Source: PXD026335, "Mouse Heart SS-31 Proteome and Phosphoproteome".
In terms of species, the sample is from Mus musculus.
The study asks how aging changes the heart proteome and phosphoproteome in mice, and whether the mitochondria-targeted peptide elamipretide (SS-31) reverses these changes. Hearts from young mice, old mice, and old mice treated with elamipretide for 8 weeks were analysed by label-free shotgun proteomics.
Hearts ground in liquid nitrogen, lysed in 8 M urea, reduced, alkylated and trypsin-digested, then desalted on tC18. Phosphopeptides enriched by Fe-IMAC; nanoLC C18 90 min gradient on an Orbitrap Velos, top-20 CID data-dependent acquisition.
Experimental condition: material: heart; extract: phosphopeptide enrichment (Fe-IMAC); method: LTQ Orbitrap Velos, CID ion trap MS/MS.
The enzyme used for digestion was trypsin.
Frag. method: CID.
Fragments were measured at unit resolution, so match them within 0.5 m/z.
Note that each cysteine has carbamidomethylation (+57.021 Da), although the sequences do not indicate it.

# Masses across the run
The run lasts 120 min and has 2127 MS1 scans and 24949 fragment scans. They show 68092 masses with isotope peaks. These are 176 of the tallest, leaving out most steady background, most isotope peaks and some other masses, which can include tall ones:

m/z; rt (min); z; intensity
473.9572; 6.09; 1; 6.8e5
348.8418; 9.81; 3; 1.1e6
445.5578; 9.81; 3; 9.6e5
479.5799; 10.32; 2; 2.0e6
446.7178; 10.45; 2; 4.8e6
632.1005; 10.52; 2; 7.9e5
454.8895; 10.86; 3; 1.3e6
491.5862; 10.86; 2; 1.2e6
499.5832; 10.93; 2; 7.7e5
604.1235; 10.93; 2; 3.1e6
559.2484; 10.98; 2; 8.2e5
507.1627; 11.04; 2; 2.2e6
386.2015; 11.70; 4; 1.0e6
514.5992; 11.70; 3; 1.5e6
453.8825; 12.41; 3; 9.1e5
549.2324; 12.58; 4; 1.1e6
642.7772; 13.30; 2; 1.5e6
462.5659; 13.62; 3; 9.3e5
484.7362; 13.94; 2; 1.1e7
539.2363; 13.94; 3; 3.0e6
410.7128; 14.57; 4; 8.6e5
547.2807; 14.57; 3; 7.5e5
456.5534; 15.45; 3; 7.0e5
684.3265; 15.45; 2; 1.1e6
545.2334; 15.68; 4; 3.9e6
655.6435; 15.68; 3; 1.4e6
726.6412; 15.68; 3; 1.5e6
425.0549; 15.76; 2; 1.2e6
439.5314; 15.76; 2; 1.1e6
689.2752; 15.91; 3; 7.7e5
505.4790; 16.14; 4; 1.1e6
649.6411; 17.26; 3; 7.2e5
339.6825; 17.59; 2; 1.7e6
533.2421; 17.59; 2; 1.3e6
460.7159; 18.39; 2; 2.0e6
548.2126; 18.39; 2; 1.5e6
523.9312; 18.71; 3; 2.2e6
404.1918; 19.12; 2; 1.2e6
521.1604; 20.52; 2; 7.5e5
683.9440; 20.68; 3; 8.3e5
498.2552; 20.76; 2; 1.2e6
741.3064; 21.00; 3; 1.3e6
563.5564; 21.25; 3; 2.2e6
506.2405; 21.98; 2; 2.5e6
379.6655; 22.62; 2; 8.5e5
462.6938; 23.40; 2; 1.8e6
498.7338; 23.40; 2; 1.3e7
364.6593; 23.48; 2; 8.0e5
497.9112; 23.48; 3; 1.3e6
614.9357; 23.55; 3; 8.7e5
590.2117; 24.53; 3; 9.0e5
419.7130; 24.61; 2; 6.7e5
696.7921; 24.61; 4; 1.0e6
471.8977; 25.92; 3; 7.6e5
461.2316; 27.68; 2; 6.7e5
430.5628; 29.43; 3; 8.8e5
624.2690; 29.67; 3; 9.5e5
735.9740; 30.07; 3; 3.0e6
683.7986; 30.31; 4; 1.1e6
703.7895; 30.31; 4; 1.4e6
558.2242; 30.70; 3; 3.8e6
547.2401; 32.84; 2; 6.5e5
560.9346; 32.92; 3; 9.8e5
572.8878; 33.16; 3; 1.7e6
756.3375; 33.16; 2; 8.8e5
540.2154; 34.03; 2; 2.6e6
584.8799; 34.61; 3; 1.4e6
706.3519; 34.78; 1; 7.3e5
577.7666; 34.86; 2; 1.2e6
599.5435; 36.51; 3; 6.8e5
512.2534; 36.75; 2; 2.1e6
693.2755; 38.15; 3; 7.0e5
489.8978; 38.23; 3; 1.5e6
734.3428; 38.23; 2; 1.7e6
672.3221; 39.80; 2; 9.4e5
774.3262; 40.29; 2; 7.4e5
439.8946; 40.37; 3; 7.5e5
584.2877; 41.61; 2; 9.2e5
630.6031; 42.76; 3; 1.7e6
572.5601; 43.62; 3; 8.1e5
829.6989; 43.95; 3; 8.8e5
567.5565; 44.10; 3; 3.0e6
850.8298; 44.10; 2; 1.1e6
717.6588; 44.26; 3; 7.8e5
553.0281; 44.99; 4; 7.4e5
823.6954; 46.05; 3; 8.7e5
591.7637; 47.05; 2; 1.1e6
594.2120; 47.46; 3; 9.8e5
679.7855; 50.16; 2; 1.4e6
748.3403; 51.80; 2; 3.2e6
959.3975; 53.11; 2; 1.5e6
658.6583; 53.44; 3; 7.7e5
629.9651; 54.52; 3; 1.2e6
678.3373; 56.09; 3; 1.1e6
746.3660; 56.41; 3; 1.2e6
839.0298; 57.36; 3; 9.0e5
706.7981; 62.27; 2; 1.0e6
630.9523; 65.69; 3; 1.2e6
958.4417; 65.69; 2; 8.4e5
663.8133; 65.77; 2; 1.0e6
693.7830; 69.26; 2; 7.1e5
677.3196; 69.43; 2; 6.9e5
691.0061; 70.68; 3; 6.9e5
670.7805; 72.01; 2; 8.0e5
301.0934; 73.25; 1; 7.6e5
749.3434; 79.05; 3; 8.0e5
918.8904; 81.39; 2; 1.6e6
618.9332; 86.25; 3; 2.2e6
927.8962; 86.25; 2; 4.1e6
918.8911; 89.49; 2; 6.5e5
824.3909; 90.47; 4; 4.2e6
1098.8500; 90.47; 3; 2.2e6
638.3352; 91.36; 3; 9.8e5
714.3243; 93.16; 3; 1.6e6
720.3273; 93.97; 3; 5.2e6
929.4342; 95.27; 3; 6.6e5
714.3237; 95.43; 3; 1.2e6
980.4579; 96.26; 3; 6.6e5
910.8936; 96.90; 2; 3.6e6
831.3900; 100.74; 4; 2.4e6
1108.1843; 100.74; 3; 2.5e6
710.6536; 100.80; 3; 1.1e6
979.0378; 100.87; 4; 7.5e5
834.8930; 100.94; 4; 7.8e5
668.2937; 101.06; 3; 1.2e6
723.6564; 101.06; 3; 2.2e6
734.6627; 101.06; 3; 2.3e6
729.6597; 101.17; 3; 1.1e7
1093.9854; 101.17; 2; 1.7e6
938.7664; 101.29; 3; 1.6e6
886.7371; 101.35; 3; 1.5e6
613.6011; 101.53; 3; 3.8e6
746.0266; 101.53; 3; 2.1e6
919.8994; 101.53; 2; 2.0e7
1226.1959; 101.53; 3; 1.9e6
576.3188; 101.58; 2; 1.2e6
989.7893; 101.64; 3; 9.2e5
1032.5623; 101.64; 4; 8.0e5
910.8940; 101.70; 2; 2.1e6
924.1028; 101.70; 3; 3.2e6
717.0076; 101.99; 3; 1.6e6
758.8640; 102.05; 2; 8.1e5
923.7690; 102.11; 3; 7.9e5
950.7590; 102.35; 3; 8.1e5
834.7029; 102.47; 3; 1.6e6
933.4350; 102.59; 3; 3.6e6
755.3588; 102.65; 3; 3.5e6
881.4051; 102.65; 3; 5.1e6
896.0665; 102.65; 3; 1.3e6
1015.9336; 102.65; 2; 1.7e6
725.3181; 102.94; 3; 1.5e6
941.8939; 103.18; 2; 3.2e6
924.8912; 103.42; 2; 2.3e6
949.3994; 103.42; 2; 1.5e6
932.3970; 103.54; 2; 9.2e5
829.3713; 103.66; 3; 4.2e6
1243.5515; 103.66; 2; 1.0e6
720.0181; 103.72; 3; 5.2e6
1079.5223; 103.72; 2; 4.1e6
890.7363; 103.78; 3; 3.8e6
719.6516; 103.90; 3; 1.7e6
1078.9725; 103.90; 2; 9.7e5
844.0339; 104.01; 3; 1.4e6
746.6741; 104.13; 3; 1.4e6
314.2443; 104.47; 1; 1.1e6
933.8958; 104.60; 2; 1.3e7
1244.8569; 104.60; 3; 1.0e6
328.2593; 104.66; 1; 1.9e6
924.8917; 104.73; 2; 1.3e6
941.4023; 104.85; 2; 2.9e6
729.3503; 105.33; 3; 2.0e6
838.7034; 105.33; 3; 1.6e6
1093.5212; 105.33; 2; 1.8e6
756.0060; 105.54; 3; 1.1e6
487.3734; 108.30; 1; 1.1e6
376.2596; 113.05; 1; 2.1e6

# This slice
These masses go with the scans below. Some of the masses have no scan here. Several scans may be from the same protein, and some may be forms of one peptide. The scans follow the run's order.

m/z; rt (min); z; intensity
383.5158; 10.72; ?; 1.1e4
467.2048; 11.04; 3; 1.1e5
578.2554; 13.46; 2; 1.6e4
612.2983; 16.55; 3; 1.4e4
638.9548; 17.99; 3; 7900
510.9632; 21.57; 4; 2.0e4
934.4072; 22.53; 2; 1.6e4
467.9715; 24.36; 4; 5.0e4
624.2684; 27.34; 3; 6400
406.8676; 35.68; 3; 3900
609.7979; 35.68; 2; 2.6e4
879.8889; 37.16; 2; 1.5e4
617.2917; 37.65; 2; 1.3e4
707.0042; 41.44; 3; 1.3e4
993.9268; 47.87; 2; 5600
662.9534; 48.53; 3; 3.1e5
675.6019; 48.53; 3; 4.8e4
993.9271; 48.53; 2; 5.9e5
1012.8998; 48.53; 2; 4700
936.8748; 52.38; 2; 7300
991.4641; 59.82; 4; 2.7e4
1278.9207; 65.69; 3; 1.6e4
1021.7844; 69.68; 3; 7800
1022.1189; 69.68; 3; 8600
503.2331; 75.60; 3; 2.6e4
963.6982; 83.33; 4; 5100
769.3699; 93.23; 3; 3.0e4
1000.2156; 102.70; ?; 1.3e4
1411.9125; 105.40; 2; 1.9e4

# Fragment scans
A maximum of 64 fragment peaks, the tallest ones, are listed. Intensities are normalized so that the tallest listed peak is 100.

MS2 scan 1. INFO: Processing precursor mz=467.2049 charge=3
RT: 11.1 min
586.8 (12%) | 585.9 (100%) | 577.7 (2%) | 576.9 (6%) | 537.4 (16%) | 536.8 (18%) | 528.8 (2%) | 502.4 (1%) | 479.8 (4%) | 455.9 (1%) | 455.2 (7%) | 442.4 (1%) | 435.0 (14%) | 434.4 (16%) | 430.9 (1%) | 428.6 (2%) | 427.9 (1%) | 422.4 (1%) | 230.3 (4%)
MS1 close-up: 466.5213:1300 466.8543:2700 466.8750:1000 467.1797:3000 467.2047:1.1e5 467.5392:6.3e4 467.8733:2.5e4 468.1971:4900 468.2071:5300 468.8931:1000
Sequences that fit:
#1 TKPDYSTGHS(ph)AR | uncertain, 55%
#2 TKPDYS(ph)TGHSAR | outside chance, 20%
#3 TKPDYST(ph)GHSAR | outside chance, 10%
Annotation, taking the likeliest candidate: 479.8 -> y8^2; 537.4 -> y9^2; 585.9 -> y10^2; 230.3 -> b2; 536.8 -> y10-H3PO4^2; 576.9 -> y10-H2O^2; 435.0 -> precursor-H3PO4^3

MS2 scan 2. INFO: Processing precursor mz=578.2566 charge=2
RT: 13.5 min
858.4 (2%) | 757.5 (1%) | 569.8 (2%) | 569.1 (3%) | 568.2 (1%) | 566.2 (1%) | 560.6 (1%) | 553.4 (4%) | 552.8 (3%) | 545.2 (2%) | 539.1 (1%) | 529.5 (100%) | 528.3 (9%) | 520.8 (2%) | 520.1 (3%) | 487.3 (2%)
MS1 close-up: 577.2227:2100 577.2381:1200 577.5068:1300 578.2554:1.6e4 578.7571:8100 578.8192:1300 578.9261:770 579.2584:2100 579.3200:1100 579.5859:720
Sequences that fit:
#1 AKEELGEGS(ph)R | probable, 90%
Annotation: 528.3 -> y4; 487.3 -> y5-H3PO4; 858.4 -> y8-H3PO4; 553.4 -> b5-H2O; 529.5 -> precursor-H3PO4^2; 569.1 -> precursor-H2O^2

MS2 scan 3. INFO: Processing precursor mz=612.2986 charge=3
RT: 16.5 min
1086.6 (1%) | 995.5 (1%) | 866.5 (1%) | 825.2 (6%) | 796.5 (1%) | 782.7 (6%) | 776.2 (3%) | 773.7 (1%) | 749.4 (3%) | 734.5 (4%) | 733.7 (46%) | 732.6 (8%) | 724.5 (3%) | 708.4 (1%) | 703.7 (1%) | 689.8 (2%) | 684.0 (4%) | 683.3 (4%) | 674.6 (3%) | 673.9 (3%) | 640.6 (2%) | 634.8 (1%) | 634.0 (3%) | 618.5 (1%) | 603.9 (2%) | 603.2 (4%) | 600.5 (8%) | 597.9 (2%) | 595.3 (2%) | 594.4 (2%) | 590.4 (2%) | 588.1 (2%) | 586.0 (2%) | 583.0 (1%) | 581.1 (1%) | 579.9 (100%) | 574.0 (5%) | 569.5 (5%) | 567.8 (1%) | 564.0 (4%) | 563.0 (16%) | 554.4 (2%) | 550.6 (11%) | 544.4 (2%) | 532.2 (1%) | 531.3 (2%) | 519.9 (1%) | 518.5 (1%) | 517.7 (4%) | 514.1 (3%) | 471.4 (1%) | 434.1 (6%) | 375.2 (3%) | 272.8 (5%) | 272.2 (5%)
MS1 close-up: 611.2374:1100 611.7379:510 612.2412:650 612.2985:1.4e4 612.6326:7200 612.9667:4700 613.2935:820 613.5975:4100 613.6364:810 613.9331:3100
Sequences that fit:
#1 SVGKVEPSSQSPGRS(ph)PR | probable, 95%
Annotation: 272.2 -> y2; 749.4 -> y6; 375.2 -> y6^2; 732.6 -> y13^2; 825.2 -> y15^2; 550.6 -> y15^3; 600.5 -> b6; 866.5 -> y8-H3PO4; 569.5 -> y11-H3PO4^2; 634.0 -> y12-H3PO4^2; 673.9 -> y12-H2O^2; 776.2 -> y15-H3PO4^2; 733.7 -> b15-H3PO4^2; 579.9 -> precursor-H3PO4^3

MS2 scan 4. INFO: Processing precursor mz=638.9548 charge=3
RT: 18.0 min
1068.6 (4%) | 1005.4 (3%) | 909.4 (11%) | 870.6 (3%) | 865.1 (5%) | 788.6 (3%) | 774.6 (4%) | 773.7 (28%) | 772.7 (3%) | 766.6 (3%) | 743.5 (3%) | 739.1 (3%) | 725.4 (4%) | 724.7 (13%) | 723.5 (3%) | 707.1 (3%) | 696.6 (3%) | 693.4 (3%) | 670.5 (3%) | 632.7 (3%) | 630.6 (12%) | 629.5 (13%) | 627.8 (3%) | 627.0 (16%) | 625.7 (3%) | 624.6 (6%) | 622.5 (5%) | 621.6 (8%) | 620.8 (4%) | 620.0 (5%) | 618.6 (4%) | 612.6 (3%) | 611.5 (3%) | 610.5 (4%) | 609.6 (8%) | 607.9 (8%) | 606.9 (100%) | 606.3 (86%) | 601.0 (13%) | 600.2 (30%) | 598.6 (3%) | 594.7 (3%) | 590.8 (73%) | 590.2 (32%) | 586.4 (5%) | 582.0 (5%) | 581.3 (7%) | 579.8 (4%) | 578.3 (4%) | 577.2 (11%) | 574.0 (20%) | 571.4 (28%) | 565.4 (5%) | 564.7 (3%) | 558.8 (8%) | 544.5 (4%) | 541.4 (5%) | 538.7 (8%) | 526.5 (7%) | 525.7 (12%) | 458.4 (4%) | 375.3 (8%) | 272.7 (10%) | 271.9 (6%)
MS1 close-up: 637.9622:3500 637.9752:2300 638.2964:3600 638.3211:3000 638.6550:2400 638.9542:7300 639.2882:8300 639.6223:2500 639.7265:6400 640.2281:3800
Sequences that fit:
#1 SVGKVEPSSQS(ph)PGRS(ph)PR | uncertain, 50%
#2 SVGKVEPS(ph)SQSPGRS(ph)PR | outside chance, 30%
#3 SVGKVEPSS(ph)QSPGRS(ph)PR | outside chance, 5%
#4 S(ph)VGKVEPSSQSPGRS(ph)PR | outside chance, 5%
Annotation, taking the likeliest candidate: 600.2 -> b6; 739.1 -> b14^2; 1068.6 -> b11-H3PO4; 773.7 -> b15-H3PO4^2; 577.2 -> y15^3 or y4-H2O; 609.6 -> y10^2 or y11-H3PO4^2; 606.3 -> precursor-H3PO4^3; 601.0 -> b6 M+1

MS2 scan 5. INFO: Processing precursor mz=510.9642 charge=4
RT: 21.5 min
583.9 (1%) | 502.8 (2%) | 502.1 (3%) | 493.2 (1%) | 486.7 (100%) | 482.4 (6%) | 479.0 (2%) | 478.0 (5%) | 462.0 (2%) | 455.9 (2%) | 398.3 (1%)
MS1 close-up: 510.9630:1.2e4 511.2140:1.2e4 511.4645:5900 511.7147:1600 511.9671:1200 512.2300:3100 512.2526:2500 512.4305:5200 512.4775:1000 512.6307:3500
Sequences that fit: not identified

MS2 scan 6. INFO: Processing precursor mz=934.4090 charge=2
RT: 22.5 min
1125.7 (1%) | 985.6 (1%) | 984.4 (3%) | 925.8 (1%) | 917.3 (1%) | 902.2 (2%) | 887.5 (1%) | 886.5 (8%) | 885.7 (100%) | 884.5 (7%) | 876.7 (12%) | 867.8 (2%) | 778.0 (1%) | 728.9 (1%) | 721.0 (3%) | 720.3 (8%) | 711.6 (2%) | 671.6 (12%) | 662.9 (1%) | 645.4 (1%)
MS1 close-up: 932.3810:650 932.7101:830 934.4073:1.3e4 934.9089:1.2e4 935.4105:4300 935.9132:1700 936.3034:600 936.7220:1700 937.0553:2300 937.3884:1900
Sequences that fit:
#1 IAEDPSRDGPSPTS(ph)GSSK | outside chance, 20%
#2 IAEDPSRDGPSPTSGSS(ph)K | outside chance, 20%
#3 IAEDPSRDGPSPTSGS(ph)SK | outside chance, 20%
#4 IAEDPSRDGPS(ph)PTSGSSK | outside chance, 15%
Annotation, taking the likeliest candidate: 984.4 -> y10; 720.3 -> y14^2; 884.5 -> b8; 645.4 -> y7-H3PO4; 671.6 -> y14-H3PO4^2; 885.7 -> precursor-H3PO4^2; 985.6 -> y10 M+1

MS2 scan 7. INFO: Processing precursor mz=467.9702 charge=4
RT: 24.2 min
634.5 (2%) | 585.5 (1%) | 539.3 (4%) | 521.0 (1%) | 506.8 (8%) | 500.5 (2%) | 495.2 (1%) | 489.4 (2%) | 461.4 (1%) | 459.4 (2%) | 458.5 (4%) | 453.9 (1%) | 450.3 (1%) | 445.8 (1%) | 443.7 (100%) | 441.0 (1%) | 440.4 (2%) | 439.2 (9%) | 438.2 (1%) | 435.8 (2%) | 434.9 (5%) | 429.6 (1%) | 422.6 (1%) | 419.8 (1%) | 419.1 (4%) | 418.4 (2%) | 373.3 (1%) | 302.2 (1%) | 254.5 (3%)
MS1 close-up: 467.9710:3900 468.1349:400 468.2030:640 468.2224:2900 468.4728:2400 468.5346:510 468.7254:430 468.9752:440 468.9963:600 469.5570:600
Sequences that fit:
#1 RPSES(ph)DKEEELDKVK | uncertain, 50%
#2 RPS(ph)ESDKEEELDKVK | uncertain, 40%
Annotation, taking the likeliest candidate: 506.8 -> y13-H3PO4^3; 443.7 -> precursor-H3PO4^4

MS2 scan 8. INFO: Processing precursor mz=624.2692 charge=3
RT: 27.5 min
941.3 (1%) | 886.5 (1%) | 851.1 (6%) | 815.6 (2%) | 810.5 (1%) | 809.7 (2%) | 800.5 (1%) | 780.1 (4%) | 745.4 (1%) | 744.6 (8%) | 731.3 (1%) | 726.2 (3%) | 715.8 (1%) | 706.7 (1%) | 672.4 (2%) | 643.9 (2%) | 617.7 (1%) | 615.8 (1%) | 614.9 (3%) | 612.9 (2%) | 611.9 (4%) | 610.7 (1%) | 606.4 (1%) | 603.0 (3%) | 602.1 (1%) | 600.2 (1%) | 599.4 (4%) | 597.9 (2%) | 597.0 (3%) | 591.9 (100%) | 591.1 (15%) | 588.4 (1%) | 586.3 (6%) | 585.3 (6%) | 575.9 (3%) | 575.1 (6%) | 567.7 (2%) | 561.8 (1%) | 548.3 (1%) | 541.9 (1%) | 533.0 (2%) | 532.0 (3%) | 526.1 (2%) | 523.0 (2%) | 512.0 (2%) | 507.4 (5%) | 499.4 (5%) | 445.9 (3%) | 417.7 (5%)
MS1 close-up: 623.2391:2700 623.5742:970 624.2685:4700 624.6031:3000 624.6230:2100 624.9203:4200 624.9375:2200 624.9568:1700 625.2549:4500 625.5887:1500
Sequences that fit:
#1 VAAAAGSGPS(ph)PPCSPGHDR | uncertain, 60%
#2 VAAAAGSGPSPPCS(ph)PGHDR | uncertain, 40%
Annotation, taking the likeliest candidate: 672.4 -> y12^2; 744.6 -> y14^2; 780.1 -> y15^2; 815.6 -> y16^2; 851.1 -> y17^2; 585.3 -> b8; 597.0 -> b14-H3PO4^2; 591.9 -> precursor-H3PO4^3

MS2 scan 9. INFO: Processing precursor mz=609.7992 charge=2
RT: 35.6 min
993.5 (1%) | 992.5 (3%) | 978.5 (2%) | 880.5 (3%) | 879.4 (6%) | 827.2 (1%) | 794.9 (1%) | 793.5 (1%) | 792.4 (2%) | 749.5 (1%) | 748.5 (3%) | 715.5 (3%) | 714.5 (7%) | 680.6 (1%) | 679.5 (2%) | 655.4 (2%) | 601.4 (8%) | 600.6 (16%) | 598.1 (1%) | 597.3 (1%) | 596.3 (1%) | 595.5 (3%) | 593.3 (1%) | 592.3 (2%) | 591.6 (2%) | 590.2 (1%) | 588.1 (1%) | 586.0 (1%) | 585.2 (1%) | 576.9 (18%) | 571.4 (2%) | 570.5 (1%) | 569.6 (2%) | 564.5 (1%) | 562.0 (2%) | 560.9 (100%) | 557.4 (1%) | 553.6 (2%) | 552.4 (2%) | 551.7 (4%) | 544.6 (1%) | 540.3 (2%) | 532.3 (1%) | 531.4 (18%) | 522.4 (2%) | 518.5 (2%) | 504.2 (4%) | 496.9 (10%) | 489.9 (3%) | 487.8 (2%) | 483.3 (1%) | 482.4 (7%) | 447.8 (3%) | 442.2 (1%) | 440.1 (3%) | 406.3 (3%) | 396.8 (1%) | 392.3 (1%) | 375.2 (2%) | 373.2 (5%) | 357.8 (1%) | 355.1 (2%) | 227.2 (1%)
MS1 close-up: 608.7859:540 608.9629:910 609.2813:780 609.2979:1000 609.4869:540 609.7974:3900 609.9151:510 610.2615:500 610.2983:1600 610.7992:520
Sequences that fit:
#1 ILLSHDS(ph)PTR | secure, 98%
Annotation: 373.2 -> y3; 792.4 -> y6; 879.4 -> y7; 992.5 -> y8; 496.9 -> y8^2; 553.6 -> y9^2; 679.5 -> b6; 355.1 -> y3-H2O; 447.8 -> y8-H3PO4^2; 504.2 -> y9-H3PO4^2; 748.5 -> b7-H3PO4; 560.9 -> precursor-H3PO4^2; 600.6 -> precursor-H2O^2; 680.6 -> b6 M+1; 749.5 -> b7-H3PO4 M+1; 793.5 -> y6 M+1; 880.5 -> y7 M+1; 993.5 -> y8 M+1

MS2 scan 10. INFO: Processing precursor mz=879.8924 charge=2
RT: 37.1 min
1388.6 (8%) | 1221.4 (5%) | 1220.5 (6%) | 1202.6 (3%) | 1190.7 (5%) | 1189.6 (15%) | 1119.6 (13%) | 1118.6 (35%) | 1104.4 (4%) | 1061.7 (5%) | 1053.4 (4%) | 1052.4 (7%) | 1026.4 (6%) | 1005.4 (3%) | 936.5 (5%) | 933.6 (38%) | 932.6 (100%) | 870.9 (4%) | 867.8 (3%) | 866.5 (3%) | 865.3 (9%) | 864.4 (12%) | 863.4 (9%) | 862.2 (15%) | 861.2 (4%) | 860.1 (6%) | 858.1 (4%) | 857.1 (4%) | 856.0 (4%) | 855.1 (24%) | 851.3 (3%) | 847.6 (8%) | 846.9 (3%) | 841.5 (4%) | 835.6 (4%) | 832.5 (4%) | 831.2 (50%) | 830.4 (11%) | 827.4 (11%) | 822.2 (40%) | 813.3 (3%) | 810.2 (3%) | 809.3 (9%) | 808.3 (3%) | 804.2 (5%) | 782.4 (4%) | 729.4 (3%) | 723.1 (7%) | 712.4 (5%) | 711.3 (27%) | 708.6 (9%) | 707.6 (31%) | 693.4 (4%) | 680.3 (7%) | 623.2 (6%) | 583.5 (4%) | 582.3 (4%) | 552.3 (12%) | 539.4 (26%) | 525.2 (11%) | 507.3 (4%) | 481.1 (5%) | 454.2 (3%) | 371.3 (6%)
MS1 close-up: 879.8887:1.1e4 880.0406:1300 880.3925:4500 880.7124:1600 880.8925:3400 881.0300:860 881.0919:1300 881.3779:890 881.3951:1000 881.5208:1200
Sequences that fit:
#1 ES(ph)SDAAGEPQPAPAPVR | uncertain, 55%
#2 ESS(ph)DAAGEPQPAPAPVR | uncertain, 45%
Annotation, taking the likeliest candidate: 371.3 -> y3; 539.4 -> y5; 707.6 -> y7; 835.6 -> y8; 932.6 -> y9; 1061.7 -> y10; 1118.6 -> y11; 1189.6 -> y12; 827.4 -> b8; 1052.4 -> b10; 1220.5 -> b12; 1388.6 -> b14; 481.1 -> b4-H2O; 552.3 -> b5-H2O; 623.2 -> b6-H2O; 680.3 -> b7-H2O; 729.4 -> b8-H3PO4; 809.3 -> b8-H2O; 1202.6 -> b12-H2O; 831.2 -> precursor-H3PO4^2; 870.9 -> precursor-H2O^2; 708.6 -> y7 M+1; 810.2 -> b8-H2O M+1; 933.6 -> y9 M+1; 1053.4 -> b10 M+1; 1119.6 -> y11 M+1; 1190.7 -> y12 M+1; 1221.4 -> b12 M+1

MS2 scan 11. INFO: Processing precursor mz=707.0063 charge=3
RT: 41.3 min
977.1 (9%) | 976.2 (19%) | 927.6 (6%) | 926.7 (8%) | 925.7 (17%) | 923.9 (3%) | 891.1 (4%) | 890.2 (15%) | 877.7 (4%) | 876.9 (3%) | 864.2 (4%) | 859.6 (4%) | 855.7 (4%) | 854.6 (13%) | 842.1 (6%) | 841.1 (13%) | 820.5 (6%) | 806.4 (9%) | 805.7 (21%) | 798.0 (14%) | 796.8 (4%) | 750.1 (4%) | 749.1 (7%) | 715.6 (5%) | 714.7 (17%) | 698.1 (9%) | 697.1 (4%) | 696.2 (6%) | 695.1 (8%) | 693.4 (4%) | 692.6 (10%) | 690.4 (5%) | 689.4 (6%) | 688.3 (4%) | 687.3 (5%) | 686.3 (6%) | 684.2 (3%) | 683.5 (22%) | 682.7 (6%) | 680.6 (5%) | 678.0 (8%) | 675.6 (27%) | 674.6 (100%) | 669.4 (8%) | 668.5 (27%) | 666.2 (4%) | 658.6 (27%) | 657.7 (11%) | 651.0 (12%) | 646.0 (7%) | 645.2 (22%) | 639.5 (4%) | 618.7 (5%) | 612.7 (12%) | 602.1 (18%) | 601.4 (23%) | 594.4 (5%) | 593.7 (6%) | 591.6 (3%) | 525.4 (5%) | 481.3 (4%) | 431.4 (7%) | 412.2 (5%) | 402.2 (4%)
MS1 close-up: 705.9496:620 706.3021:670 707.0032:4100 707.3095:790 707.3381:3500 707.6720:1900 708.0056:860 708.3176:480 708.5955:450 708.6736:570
Sequences that fit:
#1 APTAALS(ph)PEPQDSREDVKK | secure, 99%
Annotation: 714.7 -> y12^2; 798.0 -> y13^2; 854.6 -> y14^2; 890.2 -> y15^2; 925.7 -> y16^2; 683.5 -> y18^3; 412.2 -> b5; 525.4 -> b6; 658.6 -> b18^3; 805.7 -> y14-H3PO4^2; 841.1 -> y15-H3PO4^2; 820.5 -> b9-H3PO4; 601.4 -> y10^2 or y5-NH3; 674.6 -> precursor-H3PO4^3

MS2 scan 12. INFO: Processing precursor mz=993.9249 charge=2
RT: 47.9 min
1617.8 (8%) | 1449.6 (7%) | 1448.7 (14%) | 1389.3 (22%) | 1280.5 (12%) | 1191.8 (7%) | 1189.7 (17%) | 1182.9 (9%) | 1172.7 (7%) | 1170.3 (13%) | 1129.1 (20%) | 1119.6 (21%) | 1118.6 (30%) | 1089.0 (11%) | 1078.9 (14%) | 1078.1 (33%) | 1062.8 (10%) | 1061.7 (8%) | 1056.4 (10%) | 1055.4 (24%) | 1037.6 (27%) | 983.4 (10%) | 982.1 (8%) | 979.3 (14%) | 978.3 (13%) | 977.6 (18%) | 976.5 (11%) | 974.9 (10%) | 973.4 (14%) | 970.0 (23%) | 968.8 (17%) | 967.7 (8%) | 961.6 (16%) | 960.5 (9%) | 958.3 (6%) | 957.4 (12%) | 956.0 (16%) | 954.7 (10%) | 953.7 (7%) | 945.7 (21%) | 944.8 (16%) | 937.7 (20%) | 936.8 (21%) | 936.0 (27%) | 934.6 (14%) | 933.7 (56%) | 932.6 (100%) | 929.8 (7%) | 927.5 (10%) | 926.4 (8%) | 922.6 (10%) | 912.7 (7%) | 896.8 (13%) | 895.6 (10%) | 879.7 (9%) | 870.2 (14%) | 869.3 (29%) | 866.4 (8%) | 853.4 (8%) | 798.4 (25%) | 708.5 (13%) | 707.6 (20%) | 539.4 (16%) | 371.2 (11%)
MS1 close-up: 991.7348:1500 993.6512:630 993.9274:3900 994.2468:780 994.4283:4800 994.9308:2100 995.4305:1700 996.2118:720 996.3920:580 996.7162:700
Sequences that fit:
#1 (ac)-ADES(ph)SDAAGEPQPAPAPVR | uncertain, 50%
#2 (ac)-ADESS(ph)DAAGEPQPAPAPVR | uncertain, 50%
Annotation, taking the likeliest candidate: 371.2 -> y3; 539.4 -> y5; 707.6 -> y7; 932.6 -> y9; 1061.7 -> y10; 1118.6 -> y11; 1189.7 -> y12; 798.4 -> b7; 869.3 -> b8; 926.4 -> b9; 1055.4 -> b10; 1280.5 -> b12; 1448.7 -> b14; 1172.7 -> y12-NH3; 957.4 -> b10-H3PO4; 870.2 -> b8 M+1; 933.7 -> y9 M+1; 958.3 -> b10-H3PO4 M+1; 1056.4 -> b10 M+1; 1119.6 -> y11 M+1; 1449.6 -> b14 M+1

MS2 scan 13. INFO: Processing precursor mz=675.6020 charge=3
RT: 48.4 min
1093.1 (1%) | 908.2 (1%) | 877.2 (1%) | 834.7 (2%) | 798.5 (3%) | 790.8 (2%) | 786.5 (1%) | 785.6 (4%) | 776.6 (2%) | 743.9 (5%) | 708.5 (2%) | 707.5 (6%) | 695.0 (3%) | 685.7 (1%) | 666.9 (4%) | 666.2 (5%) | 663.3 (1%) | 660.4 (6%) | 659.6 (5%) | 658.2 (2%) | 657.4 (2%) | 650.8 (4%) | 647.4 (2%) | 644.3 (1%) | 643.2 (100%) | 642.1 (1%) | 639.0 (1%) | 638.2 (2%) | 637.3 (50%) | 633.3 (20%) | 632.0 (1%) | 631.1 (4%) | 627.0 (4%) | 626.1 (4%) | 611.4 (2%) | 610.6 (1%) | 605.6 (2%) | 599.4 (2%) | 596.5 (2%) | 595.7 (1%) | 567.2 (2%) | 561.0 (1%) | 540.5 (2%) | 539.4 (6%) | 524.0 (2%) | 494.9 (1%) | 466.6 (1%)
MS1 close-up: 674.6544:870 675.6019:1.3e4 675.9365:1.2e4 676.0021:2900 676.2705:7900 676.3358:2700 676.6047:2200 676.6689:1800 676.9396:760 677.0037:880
Sequences that fit:
#1 ADES(ph)S(ph)DAAGEPQPAPAPVR | probable, 90%
Annotation: 539.4 -> y5; 707.5 -> y7; 631.1 -> y13^2; 633.3 -> b5-NH3; 650.8 -> b12-H2O^2; 695.0 -> b14-H3PO4^2; 643.2 -> precursor-H3PO4^3; 540.5 -> y5 M+1; 708.5 -> y7 M+1

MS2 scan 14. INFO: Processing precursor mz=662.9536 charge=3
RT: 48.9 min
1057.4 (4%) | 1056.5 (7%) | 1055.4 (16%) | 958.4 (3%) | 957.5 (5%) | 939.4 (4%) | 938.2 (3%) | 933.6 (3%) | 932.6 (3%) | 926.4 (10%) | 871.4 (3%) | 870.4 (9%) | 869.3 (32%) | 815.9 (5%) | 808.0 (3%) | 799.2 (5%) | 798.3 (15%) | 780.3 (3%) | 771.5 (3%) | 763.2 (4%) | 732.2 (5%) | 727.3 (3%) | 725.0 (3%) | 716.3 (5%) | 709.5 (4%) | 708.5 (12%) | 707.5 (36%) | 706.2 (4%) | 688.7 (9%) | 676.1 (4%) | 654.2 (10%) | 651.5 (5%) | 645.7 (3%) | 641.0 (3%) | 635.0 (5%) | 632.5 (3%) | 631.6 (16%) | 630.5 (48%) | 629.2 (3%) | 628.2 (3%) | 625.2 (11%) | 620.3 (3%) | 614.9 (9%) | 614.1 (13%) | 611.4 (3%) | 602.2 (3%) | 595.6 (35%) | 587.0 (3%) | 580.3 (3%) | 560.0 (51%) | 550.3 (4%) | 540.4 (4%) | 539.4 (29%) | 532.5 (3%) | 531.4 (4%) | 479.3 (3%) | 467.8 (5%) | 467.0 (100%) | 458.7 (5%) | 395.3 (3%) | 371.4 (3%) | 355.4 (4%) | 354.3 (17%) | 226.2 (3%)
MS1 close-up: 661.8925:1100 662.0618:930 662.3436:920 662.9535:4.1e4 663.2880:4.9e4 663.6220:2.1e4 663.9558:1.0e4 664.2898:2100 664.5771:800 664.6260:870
Sequences that fit:
#1 (ac)-ADES(ph)SDAAGEPQPAPAPVR | probable, 85%
#2 (ac)-ADESS(ph)DAAGEPQPAPAPVR | outside chance, 15%
Annotation, taking the likeliest candidate: 371.4 -> y3; 539.4 -> y5; 707.5 -> y7; 932.6 -> y9; 467.0 -> y9^2; 531.4 -> y10^2; 560.0 -> y11^2; 595.6 -> y12^2; 688.7 -> y14^2; 727.3 -> b6; 798.3 -> b7; 869.3 -> b8; 926.4 -> b9; 1055.4 -> b10; 780.3 -> b7-H2O; 771.5 -> b8-H3PO4; 957.5 -> b10-H3PO4; 479.3 -> b10-H3PO4^2; 354.3 -> y3-NH3 or y7^2; 630.5 -> precursor-H3PO4^3; 540.4 -> y5 M+1; 708.5 -> y7 M+1; 799.2 -> b7 M+1; 870.4 -> b8 M+1; 958.4 -> b10-H3PO4 M+1; 1056.5 -> b10 M+1

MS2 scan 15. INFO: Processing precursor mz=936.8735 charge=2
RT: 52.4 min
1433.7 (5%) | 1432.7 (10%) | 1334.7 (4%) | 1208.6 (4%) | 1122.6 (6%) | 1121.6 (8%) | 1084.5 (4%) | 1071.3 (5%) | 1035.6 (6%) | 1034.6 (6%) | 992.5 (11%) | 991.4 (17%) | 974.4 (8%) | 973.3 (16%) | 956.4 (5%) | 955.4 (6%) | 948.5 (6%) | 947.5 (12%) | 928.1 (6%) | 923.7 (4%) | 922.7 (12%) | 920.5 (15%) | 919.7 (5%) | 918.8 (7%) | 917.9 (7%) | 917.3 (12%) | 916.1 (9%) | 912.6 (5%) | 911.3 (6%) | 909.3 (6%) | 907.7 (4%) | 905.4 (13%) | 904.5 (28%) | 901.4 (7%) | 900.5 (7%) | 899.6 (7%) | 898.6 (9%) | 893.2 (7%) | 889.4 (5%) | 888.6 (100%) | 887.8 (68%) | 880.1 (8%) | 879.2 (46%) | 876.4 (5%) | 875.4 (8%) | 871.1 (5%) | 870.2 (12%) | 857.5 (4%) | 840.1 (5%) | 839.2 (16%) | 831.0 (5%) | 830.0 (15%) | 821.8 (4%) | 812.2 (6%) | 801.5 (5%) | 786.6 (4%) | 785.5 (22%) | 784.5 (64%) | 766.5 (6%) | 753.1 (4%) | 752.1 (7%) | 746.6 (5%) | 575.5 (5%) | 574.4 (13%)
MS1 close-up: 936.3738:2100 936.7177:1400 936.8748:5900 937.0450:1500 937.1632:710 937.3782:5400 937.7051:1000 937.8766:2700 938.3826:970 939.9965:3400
Sequences that fit:
#1 S(ph)SSVGS(ph)SSSYPISSAGPR | outside chance, 20%
#2 SS(ph)SVGS(ph)SSSYPISSAGPR | outside chance, 15%
#3 SSS(ph)VGS(ph)SSSYPISSAGPR | outside chance, 15%
#4 S(ph)SS(ph)VGSSSSYPISSAGPR | outside chance, 10%
Annotation, taking the likeliest candidate: 574.4 -> y6; 784.5 -> y8; 947.5 -> y9; 1034.6 -> y10; 1121.6 -> y11; 1208.6 -> y12; 1432.7 -> y14; 839.2 -> b8; 1334.7 -> y14-H3PO4; 991.4 -> b10-H3PO4; 1071.3 -> b10-H2O; 887.8 -> precursor-H3PO4^2; 575.5 -> y6 M+1; 785.5 -> y8 M+1; 840.1 -> b8 M+1; 948.5 -> y9 M+1; 992.5 -> b10-H3PO4 M+1; 1122.6 -> y11 M+1

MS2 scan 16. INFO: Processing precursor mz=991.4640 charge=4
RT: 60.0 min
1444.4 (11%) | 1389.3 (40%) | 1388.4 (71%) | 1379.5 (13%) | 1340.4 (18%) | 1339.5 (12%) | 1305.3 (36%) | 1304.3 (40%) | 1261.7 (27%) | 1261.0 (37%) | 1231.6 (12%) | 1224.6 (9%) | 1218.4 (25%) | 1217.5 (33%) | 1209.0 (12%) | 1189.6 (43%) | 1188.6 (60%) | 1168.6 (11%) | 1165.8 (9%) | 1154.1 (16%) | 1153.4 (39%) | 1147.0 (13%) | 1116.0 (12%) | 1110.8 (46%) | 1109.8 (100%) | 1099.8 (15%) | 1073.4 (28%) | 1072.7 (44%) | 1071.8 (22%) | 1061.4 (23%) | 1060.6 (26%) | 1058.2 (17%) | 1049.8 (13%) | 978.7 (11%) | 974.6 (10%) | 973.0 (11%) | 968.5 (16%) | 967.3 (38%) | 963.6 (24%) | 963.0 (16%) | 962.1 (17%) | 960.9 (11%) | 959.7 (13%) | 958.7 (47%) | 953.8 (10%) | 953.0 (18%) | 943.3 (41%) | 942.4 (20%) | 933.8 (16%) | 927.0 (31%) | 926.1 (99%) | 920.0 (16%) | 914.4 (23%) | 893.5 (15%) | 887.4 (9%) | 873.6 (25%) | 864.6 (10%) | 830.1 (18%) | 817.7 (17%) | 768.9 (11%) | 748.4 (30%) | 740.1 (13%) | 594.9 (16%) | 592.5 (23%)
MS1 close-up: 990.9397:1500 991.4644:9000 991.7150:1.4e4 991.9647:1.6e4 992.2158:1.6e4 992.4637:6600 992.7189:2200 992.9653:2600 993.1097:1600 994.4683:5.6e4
Sequences that fit:
#1 KSSSTQEPSQQPASSGASPLSAS(ph)EGPESPGSSRPSVAGLR | outside chance, 30%
#2 KSSSTQEPSQQPASSGASPLSASEGPES(ph)PGSSRPSVAGLR | outside chance, 30%
#3 KSSSTQEPSQQPASSGASPLS(ph)ASEGPESPGSSRPSVAGLR | outside chance, 25%
#4 KSSSTQEPSQQPASSGAS(ph)PLSASEGPESPGSSRPSVAGLR | outside chance, 5%
Annotation, taking the likeliest candidate: 592.5 -> y12^2; 1109.8 -> y22^2; 1153.4 -> y23^2; 1217.5 -> y25^2; 1261.0 -> y26^2; 1304.3 -> y27^2; 1388.4 -> y29^2; 926.1 -> y29^3; 1072.7 -> y33^3; 748.4 -> b7; 1060.6 -> b10; 594.9 -> b11^2; 830.1 -> b17^2; 873.6 -> b18^2; 978.7 -> b20^2; 1165.8 -> y12-H2O; 914.4 -> b9-H2O; 1188.6 -> b11 or y24^2; 967.3 -> precursor-H3PO4^4

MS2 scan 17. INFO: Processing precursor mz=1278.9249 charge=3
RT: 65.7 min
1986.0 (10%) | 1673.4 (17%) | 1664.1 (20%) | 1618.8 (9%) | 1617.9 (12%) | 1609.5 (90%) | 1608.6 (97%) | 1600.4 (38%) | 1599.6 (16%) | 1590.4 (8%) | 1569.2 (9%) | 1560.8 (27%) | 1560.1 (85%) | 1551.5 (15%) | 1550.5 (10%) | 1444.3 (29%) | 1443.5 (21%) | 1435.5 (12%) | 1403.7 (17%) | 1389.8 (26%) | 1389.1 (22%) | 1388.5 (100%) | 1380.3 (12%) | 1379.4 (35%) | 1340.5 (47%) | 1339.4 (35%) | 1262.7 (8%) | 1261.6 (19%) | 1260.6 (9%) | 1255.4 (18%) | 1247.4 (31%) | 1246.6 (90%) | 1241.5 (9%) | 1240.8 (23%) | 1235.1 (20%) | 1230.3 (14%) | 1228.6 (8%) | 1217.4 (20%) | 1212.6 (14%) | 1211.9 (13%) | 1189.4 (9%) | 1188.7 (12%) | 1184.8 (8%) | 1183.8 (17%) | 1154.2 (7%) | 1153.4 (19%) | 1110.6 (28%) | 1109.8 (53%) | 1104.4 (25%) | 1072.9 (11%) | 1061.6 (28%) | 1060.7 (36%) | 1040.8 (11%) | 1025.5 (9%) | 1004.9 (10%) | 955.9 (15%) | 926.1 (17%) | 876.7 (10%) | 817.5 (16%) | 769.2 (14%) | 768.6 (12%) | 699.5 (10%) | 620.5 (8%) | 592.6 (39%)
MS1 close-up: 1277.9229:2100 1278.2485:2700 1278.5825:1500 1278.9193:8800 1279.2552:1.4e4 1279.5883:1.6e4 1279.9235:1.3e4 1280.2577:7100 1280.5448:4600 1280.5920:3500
Sequences that fit:
#1 SSSTQEPSQQPASSGASPLSASEGPES(ph)PGSSRPSVAGLR | probable, 85%
Annotation: 699.5 -> y7; 1183.8 -> y12; 592.6 -> y12^2; 817.5 -> y16^2; 1004.9 -> y20^2; 1109.8 -> y22^2; 1153.4 -> y23^2; 769.2 -> y23^3; 1188.7 -> y24^2; 1260.6 -> y26^2; 1388.5 -> y29^2; 1560.1 -> y32^2; 1608.6 -> y33^2; 1072.9 -> y33^3; 1228.6 -> b12; 1986.0 -> b21; 1403.7 -> b29^2; 768.6 -> y16-H3PO4^2; 876.7 -> y18-H3PO4^2; 1104.4 -> y23-H3PO4^2; 1211.9 -> y26-H3PO4^2; 1255.4 -> y27-H3PO4^2; 1217.4 -> y25^2 or y38-H3PO4^3; 1339.4 -> y29-H3PO4^2 or y28^2; 1246.6 -> precursor-H3PO4^3; 1184.8 -> y12 M+1

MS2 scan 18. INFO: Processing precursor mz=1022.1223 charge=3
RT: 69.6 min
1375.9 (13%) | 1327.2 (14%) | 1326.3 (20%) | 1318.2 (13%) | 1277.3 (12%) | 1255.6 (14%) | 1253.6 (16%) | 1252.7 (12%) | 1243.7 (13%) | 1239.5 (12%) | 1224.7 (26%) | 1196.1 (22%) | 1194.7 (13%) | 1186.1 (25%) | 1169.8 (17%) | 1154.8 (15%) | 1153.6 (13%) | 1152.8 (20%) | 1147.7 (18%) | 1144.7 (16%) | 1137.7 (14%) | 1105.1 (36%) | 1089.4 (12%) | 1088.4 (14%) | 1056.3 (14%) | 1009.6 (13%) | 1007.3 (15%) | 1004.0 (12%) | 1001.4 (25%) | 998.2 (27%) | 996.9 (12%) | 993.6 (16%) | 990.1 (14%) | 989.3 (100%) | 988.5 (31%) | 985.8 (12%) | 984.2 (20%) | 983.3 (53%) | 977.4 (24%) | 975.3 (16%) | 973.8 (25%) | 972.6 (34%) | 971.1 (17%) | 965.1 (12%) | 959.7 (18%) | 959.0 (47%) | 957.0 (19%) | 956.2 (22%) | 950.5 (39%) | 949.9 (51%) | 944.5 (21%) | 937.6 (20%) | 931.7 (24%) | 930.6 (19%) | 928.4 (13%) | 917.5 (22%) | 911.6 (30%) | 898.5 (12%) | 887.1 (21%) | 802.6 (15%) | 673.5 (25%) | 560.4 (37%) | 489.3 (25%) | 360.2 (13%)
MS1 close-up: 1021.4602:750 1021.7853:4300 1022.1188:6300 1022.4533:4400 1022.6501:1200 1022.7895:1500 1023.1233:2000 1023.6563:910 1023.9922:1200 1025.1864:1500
Sequences that fit:
#1 SEPVSVQKPTVTS(ph)VCS(ph)ESAQELAEGQR with an M+1 precursor | uncertain, 60%
#2 SEPVSVQKPTVT(ph)SVCS(ph)ESAQELAEGQR with an M+1 precursor | outside chance, 10%
#3 SEPVSVQKPTVTS(ph)VCSES(ph)AQELAEGQR with an M+1 precursor | outside chance, 5%
#4 SEPVSVQKPTVT(ph)S(ph)VCSESAQELAEGQR with an M+1 precursor | outside chance, 5%
Annotation, taking the likeliest candidate: 360.2 -> y3; 489.3 -> y4; 560.4 -> y5; 673.5 -> y6; 802.6 -> y7; 930.6 -> y8; 1001.4 -> y9; 1088.4 -> y10; 1105.1 -> y19^2; 1326.3 -> y23^2; 1375.9 -> y24^2; 949.9 -> y25^3; 1152.8 -> b11; 1253.6 -> b12; 988.5 -> b17^2; 1196.1 -> b21^2; 1252.7 -> b22^2; 1277.3 -> y23-H3PO4^2; 983.3 -> b18-H3PO4^2; 1243.7 -> b22-H2O^2; 1056.3 -> y19-H3PO4^2 or y18^2; 989.3 -> precursor-H3PO4^3; 1089.4 -> y10 M+1; 1153.6 -> b11 M+1

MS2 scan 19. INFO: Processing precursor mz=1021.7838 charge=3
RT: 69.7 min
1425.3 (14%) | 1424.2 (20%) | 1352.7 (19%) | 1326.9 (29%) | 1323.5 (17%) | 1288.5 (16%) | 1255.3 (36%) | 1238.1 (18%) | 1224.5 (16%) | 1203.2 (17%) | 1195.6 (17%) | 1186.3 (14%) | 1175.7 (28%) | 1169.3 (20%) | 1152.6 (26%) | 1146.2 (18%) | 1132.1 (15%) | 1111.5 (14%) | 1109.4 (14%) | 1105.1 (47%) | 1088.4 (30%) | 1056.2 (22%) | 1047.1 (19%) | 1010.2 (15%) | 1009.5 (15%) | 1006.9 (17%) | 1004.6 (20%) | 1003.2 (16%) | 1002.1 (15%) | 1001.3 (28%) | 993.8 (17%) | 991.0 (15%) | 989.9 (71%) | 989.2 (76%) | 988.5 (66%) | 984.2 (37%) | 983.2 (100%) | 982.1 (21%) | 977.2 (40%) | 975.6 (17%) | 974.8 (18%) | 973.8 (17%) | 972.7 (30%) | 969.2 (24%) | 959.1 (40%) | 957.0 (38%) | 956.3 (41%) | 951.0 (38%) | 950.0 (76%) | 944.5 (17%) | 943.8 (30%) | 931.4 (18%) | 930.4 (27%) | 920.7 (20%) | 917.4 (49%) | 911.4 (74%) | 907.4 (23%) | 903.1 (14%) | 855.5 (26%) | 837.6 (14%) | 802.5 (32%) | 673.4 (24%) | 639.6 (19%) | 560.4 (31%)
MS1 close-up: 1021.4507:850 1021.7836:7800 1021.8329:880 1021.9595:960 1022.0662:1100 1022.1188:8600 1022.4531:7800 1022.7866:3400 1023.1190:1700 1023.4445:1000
Sequences that fit:
#1 SEPVSVQKPTVTS(ph)VCS(ph)ESAQELAEGQR | uncertain, 50%
#2 SEPVSVQKPTVT(ph)SVCS(ph)ESAQELAEGQR | outside chance, 20%
#3 SEPVSVQKPTVT(ph)S(ph)VCSESAQELAEGQR | outside chance, 10%
#4 SEPVSVQKPTVTSVCS(ph)ES(ph)AQELAEGQR | outside chance, 5%
Annotation, taking the likeliest candidate: 560.4 -> y5; 673.4 -> y6; 802.5 -> y7; 930.4 -> y8; 1088.4 -> y10; 956.3 -> y16^2; 1105.1 -> y19^2; 1169.3 -> y20^2; 1424.2 -> y25^2; 950.0 -> y25^3; 855.5 -> b8; 1152.6 -> b11; 988.5 -> b17^2; 1288.5 -> b23^2; 1352.7 -> b24^2; 907.4 -> y16-H3PO4^2; 983.2 -> b18-H3PO4^2; 917.4 -> y24^3 or y25-H3PO4^3; 1056.2 -> y19-H3PO4^2 or y18^2; 989.2 -> precursor-H3PO4^3; 931.4 -> y8 M+1

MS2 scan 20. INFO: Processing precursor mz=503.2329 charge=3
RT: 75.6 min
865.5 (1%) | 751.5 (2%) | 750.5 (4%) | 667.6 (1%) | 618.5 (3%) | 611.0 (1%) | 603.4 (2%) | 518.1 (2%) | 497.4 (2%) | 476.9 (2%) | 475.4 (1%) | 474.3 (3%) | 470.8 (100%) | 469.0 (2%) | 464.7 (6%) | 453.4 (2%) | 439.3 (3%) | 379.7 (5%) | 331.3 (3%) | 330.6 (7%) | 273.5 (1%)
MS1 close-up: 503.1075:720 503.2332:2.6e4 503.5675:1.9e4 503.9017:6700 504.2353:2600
Sequences that fit:
#1 RRYS(ph)DFEWLR | secure, 98%
Annotation: 474.3 -> y3; 603.4 -> y4; 750.5 -> y5; 865.5 -> y6; 379.7 -> b5^2; 453.4 -> b6^2; 330.6 -> b5-H3PO4^2; 469.0 -> b7-H3PO4^2; 618.5 -> b9-H3PO4^2; 470.8 -> precursor-H3PO4^3; 475.4 -> y3 M+1; 751.5 -> y5 M+1

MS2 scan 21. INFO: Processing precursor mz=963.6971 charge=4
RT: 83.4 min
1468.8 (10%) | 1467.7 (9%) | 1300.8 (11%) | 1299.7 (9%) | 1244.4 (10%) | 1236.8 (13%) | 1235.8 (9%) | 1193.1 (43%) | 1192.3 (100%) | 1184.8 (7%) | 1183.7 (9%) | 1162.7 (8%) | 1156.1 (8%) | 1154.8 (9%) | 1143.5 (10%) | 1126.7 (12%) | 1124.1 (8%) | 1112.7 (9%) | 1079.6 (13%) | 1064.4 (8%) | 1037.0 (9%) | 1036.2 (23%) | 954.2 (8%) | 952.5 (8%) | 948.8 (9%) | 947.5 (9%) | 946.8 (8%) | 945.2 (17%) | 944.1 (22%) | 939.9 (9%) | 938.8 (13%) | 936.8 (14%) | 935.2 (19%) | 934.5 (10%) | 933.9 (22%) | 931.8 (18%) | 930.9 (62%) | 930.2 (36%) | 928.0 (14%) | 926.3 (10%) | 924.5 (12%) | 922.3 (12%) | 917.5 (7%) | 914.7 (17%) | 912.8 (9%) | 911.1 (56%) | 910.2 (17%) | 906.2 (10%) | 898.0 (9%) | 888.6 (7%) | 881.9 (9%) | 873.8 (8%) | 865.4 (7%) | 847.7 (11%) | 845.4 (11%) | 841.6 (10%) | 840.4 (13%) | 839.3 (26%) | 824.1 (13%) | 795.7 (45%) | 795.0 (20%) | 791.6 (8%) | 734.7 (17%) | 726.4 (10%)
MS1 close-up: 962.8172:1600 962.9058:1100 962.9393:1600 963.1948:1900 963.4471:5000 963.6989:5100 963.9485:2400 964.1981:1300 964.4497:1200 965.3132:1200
Sequences that fit:
#1 KPSLVSDLPWEGASPQSPSFSGSEDSGS(ph)PKHQNTTK with an M+2 precursor | outside chance, 25%
#2 KPSLVSDLPWEGASPQS(ph)PSFSGSEDSGSPKHQNTTK with an M+2 precursor | outside chance, 15%
#3 KPSLVSDLPWEGASPQSPSFS(ph)GSEDSGSPKHQNTTK with an M+2 precursor | outside chance, 15%
#4 KPSLVSDLPWEGASPQSPSFSGS(ph)EDSGSPKHQNTTK with an M+2 precursor | outside chance, 10%
Annotation, taking the likeliest candidate: 944.1 -> y17^2; 1192.3 -> y22^2; 1299.7 -> y25^2; 1467.7 -> b14; 791.6 -> y23-H3PO4^3; 930.2 -> b18-H2O^2; 1162.7 -> b23-H2O^2; 1079.6 -> y20^2 or y10-H3PO4; 1468.8 -> b14 M+1

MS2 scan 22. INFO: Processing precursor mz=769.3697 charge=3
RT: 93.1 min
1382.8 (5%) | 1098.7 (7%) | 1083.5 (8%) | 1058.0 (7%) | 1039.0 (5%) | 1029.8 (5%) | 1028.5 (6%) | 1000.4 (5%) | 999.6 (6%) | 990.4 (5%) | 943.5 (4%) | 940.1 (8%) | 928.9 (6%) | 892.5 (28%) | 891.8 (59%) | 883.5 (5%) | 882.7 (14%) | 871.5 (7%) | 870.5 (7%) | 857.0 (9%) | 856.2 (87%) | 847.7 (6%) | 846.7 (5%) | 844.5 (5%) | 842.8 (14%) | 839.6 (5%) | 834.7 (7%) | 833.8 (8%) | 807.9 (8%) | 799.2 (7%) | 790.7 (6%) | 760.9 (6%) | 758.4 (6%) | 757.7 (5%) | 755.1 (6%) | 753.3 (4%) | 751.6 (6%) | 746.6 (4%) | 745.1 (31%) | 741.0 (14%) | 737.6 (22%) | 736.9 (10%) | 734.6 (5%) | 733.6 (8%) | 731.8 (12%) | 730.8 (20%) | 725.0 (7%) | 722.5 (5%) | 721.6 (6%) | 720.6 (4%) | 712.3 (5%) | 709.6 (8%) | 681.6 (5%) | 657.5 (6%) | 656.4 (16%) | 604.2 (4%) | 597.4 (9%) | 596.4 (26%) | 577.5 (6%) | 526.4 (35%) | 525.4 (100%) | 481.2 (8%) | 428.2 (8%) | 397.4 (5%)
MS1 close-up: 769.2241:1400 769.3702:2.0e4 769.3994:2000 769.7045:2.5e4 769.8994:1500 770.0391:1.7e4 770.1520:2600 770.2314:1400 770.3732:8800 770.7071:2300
Sequences that fit:
#1 AASPPS(ph)YTLDLGESQLAPPPSK | uncertain, 40%
#2 AASPPSYTLDLGES(ph)QLAPPPSK | outside chance, 20%
#3 AASPPSYT(ph)LDLGESQLAPPPSK | outside chance, 20%
#4 AAS(ph)PPSYTLDLGESQLAPPPSK | outside chance, 15%
Annotation, taking the likeliest candidate: 525.4 -> y5; 596.4 -> y6; 709.6 -> y7; 1039.0 -> y19^2; 1083.5 -> b10; 1382.8 -> b13; 856.2 -> b16^2; 891.8 -> b17^2; 656.4 -> b7-H3PO4; 870.5 -> b9-H3PO4; 1098.7 -> b11-H3PO4; 842.8 -> b17-H3PO4^2; 882.7 -> b17-H2O^2; 428.2 -> y4 or b8^2; 736.9 -> precursor-H3PO4^3; 526.4 -> y5 M+1; 597.4 -> y6 M+1; 657.5 -> b7-H3PO4 M+1

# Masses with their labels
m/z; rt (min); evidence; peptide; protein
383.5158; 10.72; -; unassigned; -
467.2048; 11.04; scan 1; TKPDYSTGHS(ph)AR (site uncertain); Ryr2
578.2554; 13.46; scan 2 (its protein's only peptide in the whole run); AKEELGEGS(ph)R; Tmem38a (rests on one peptide)
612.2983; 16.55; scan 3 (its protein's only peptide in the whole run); SVGKVEPSSQSPGRS(ph)PR; Erc1 (rests on one peptide)
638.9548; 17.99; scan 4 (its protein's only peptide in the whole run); SVGKVEPSSQS(ph)PGRS(ph)PR (site uncertain); Erc1 (rests on one peptide)
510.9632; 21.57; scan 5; unassigned; -
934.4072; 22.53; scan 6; IAEDPSRDGPSPTS(ph)GSSK (only a guess); Ryr2, if the peptide is right
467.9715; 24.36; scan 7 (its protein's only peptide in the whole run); RPSES(ph)DKEEELDKVK (site uncertain); Akap12 (rests on one peptide)
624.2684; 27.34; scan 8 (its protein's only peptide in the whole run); VAAAAGSGPS(ph)PPCSPGHDR (site uncertain); Pi4k2a (rests on one peptide)
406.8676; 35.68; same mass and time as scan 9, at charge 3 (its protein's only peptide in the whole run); ILLSHDS(ph)PTR; Abra (rests on one peptide)
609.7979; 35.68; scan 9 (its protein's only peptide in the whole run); ILLSHDS(ph)PTR; Abra (rests on one peptide)
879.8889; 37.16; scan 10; ES(ph)SDAAGEPQPAPAPVR (site uncertain); Tnni3
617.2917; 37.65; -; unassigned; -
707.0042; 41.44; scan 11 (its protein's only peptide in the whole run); APTAALS(ph)PEPQDSREDVKK; Safb2 (rests on one peptide)
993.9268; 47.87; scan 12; (ac)-ADES(ph)SDAAGEPQPAPAPVR (site uncertain); Tnni3
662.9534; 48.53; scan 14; (ac)-ADES(ph)SDAAGEPQPAPAPVR (site uncertain); Tnni3
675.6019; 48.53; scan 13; ADES(ph)S(ph)DAAGEPQPAPAPVR; Tnni3
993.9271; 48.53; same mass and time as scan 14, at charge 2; (ac)-ADES(ph)SDAAGEPQPAPAPVR (site uncertain); Tnni3
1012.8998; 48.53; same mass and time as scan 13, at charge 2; ADES(ph)S(ph)DAAGEPQPAPAPVR; Tnni3
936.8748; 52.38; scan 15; S(ph)SSVGS(ph)SSSYPISSAGPR (only a guess); Plec, if the peptide is right
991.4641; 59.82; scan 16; KSSSTQEPSQQPASSGASPLSAS(ph)EGPESPGSSRPSVAGLR (site uncertain); Pdlim5
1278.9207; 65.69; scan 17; SSSTQEPSQQPASSGASPLSASEGPES(ph)PGSSRPSVAGLR; Pdlim5
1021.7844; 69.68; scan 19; SEPVSVQKPTVTS(ph)VCS(ph)ESAQELAEGQR (site uncertain); Pdlim5
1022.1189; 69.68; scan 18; SEPVSVQKPTVTS(ph)VCS(ph)ESAQELAEGQR with an M+1 precursor (site uncertain); Pdlim5
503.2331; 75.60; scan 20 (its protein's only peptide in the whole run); RRYS(ph)DFEWLR; Snx3 (rests on one peptide)
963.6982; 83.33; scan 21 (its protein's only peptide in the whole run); KPSLVSDLPWEGASPQSPSFSGSEDSGS(ph)PKHQNTTK with an M+2 precursor (only a guess); Sntb2, if the peptide is right (rests on one peptide)
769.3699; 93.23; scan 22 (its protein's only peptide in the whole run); AASPPS(ph)YTLDLGESQLAPPPSK (site uncertain); Strip2 (rests on one peptide)
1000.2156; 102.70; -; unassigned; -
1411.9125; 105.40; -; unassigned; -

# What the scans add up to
- Scans 10, 12, 13 and 14: 2 peptides of Troponin I, cardiac muscle (Tnni3, P48787). These scans cover residues 2-20 of its 211 residues.
- Scans 16, 17, 18 and 19: 3 peptides of ENH isoform 1e (Pdlim5, D9J302). These scans cover residues 90-116 and 328-367 of its 614 residues.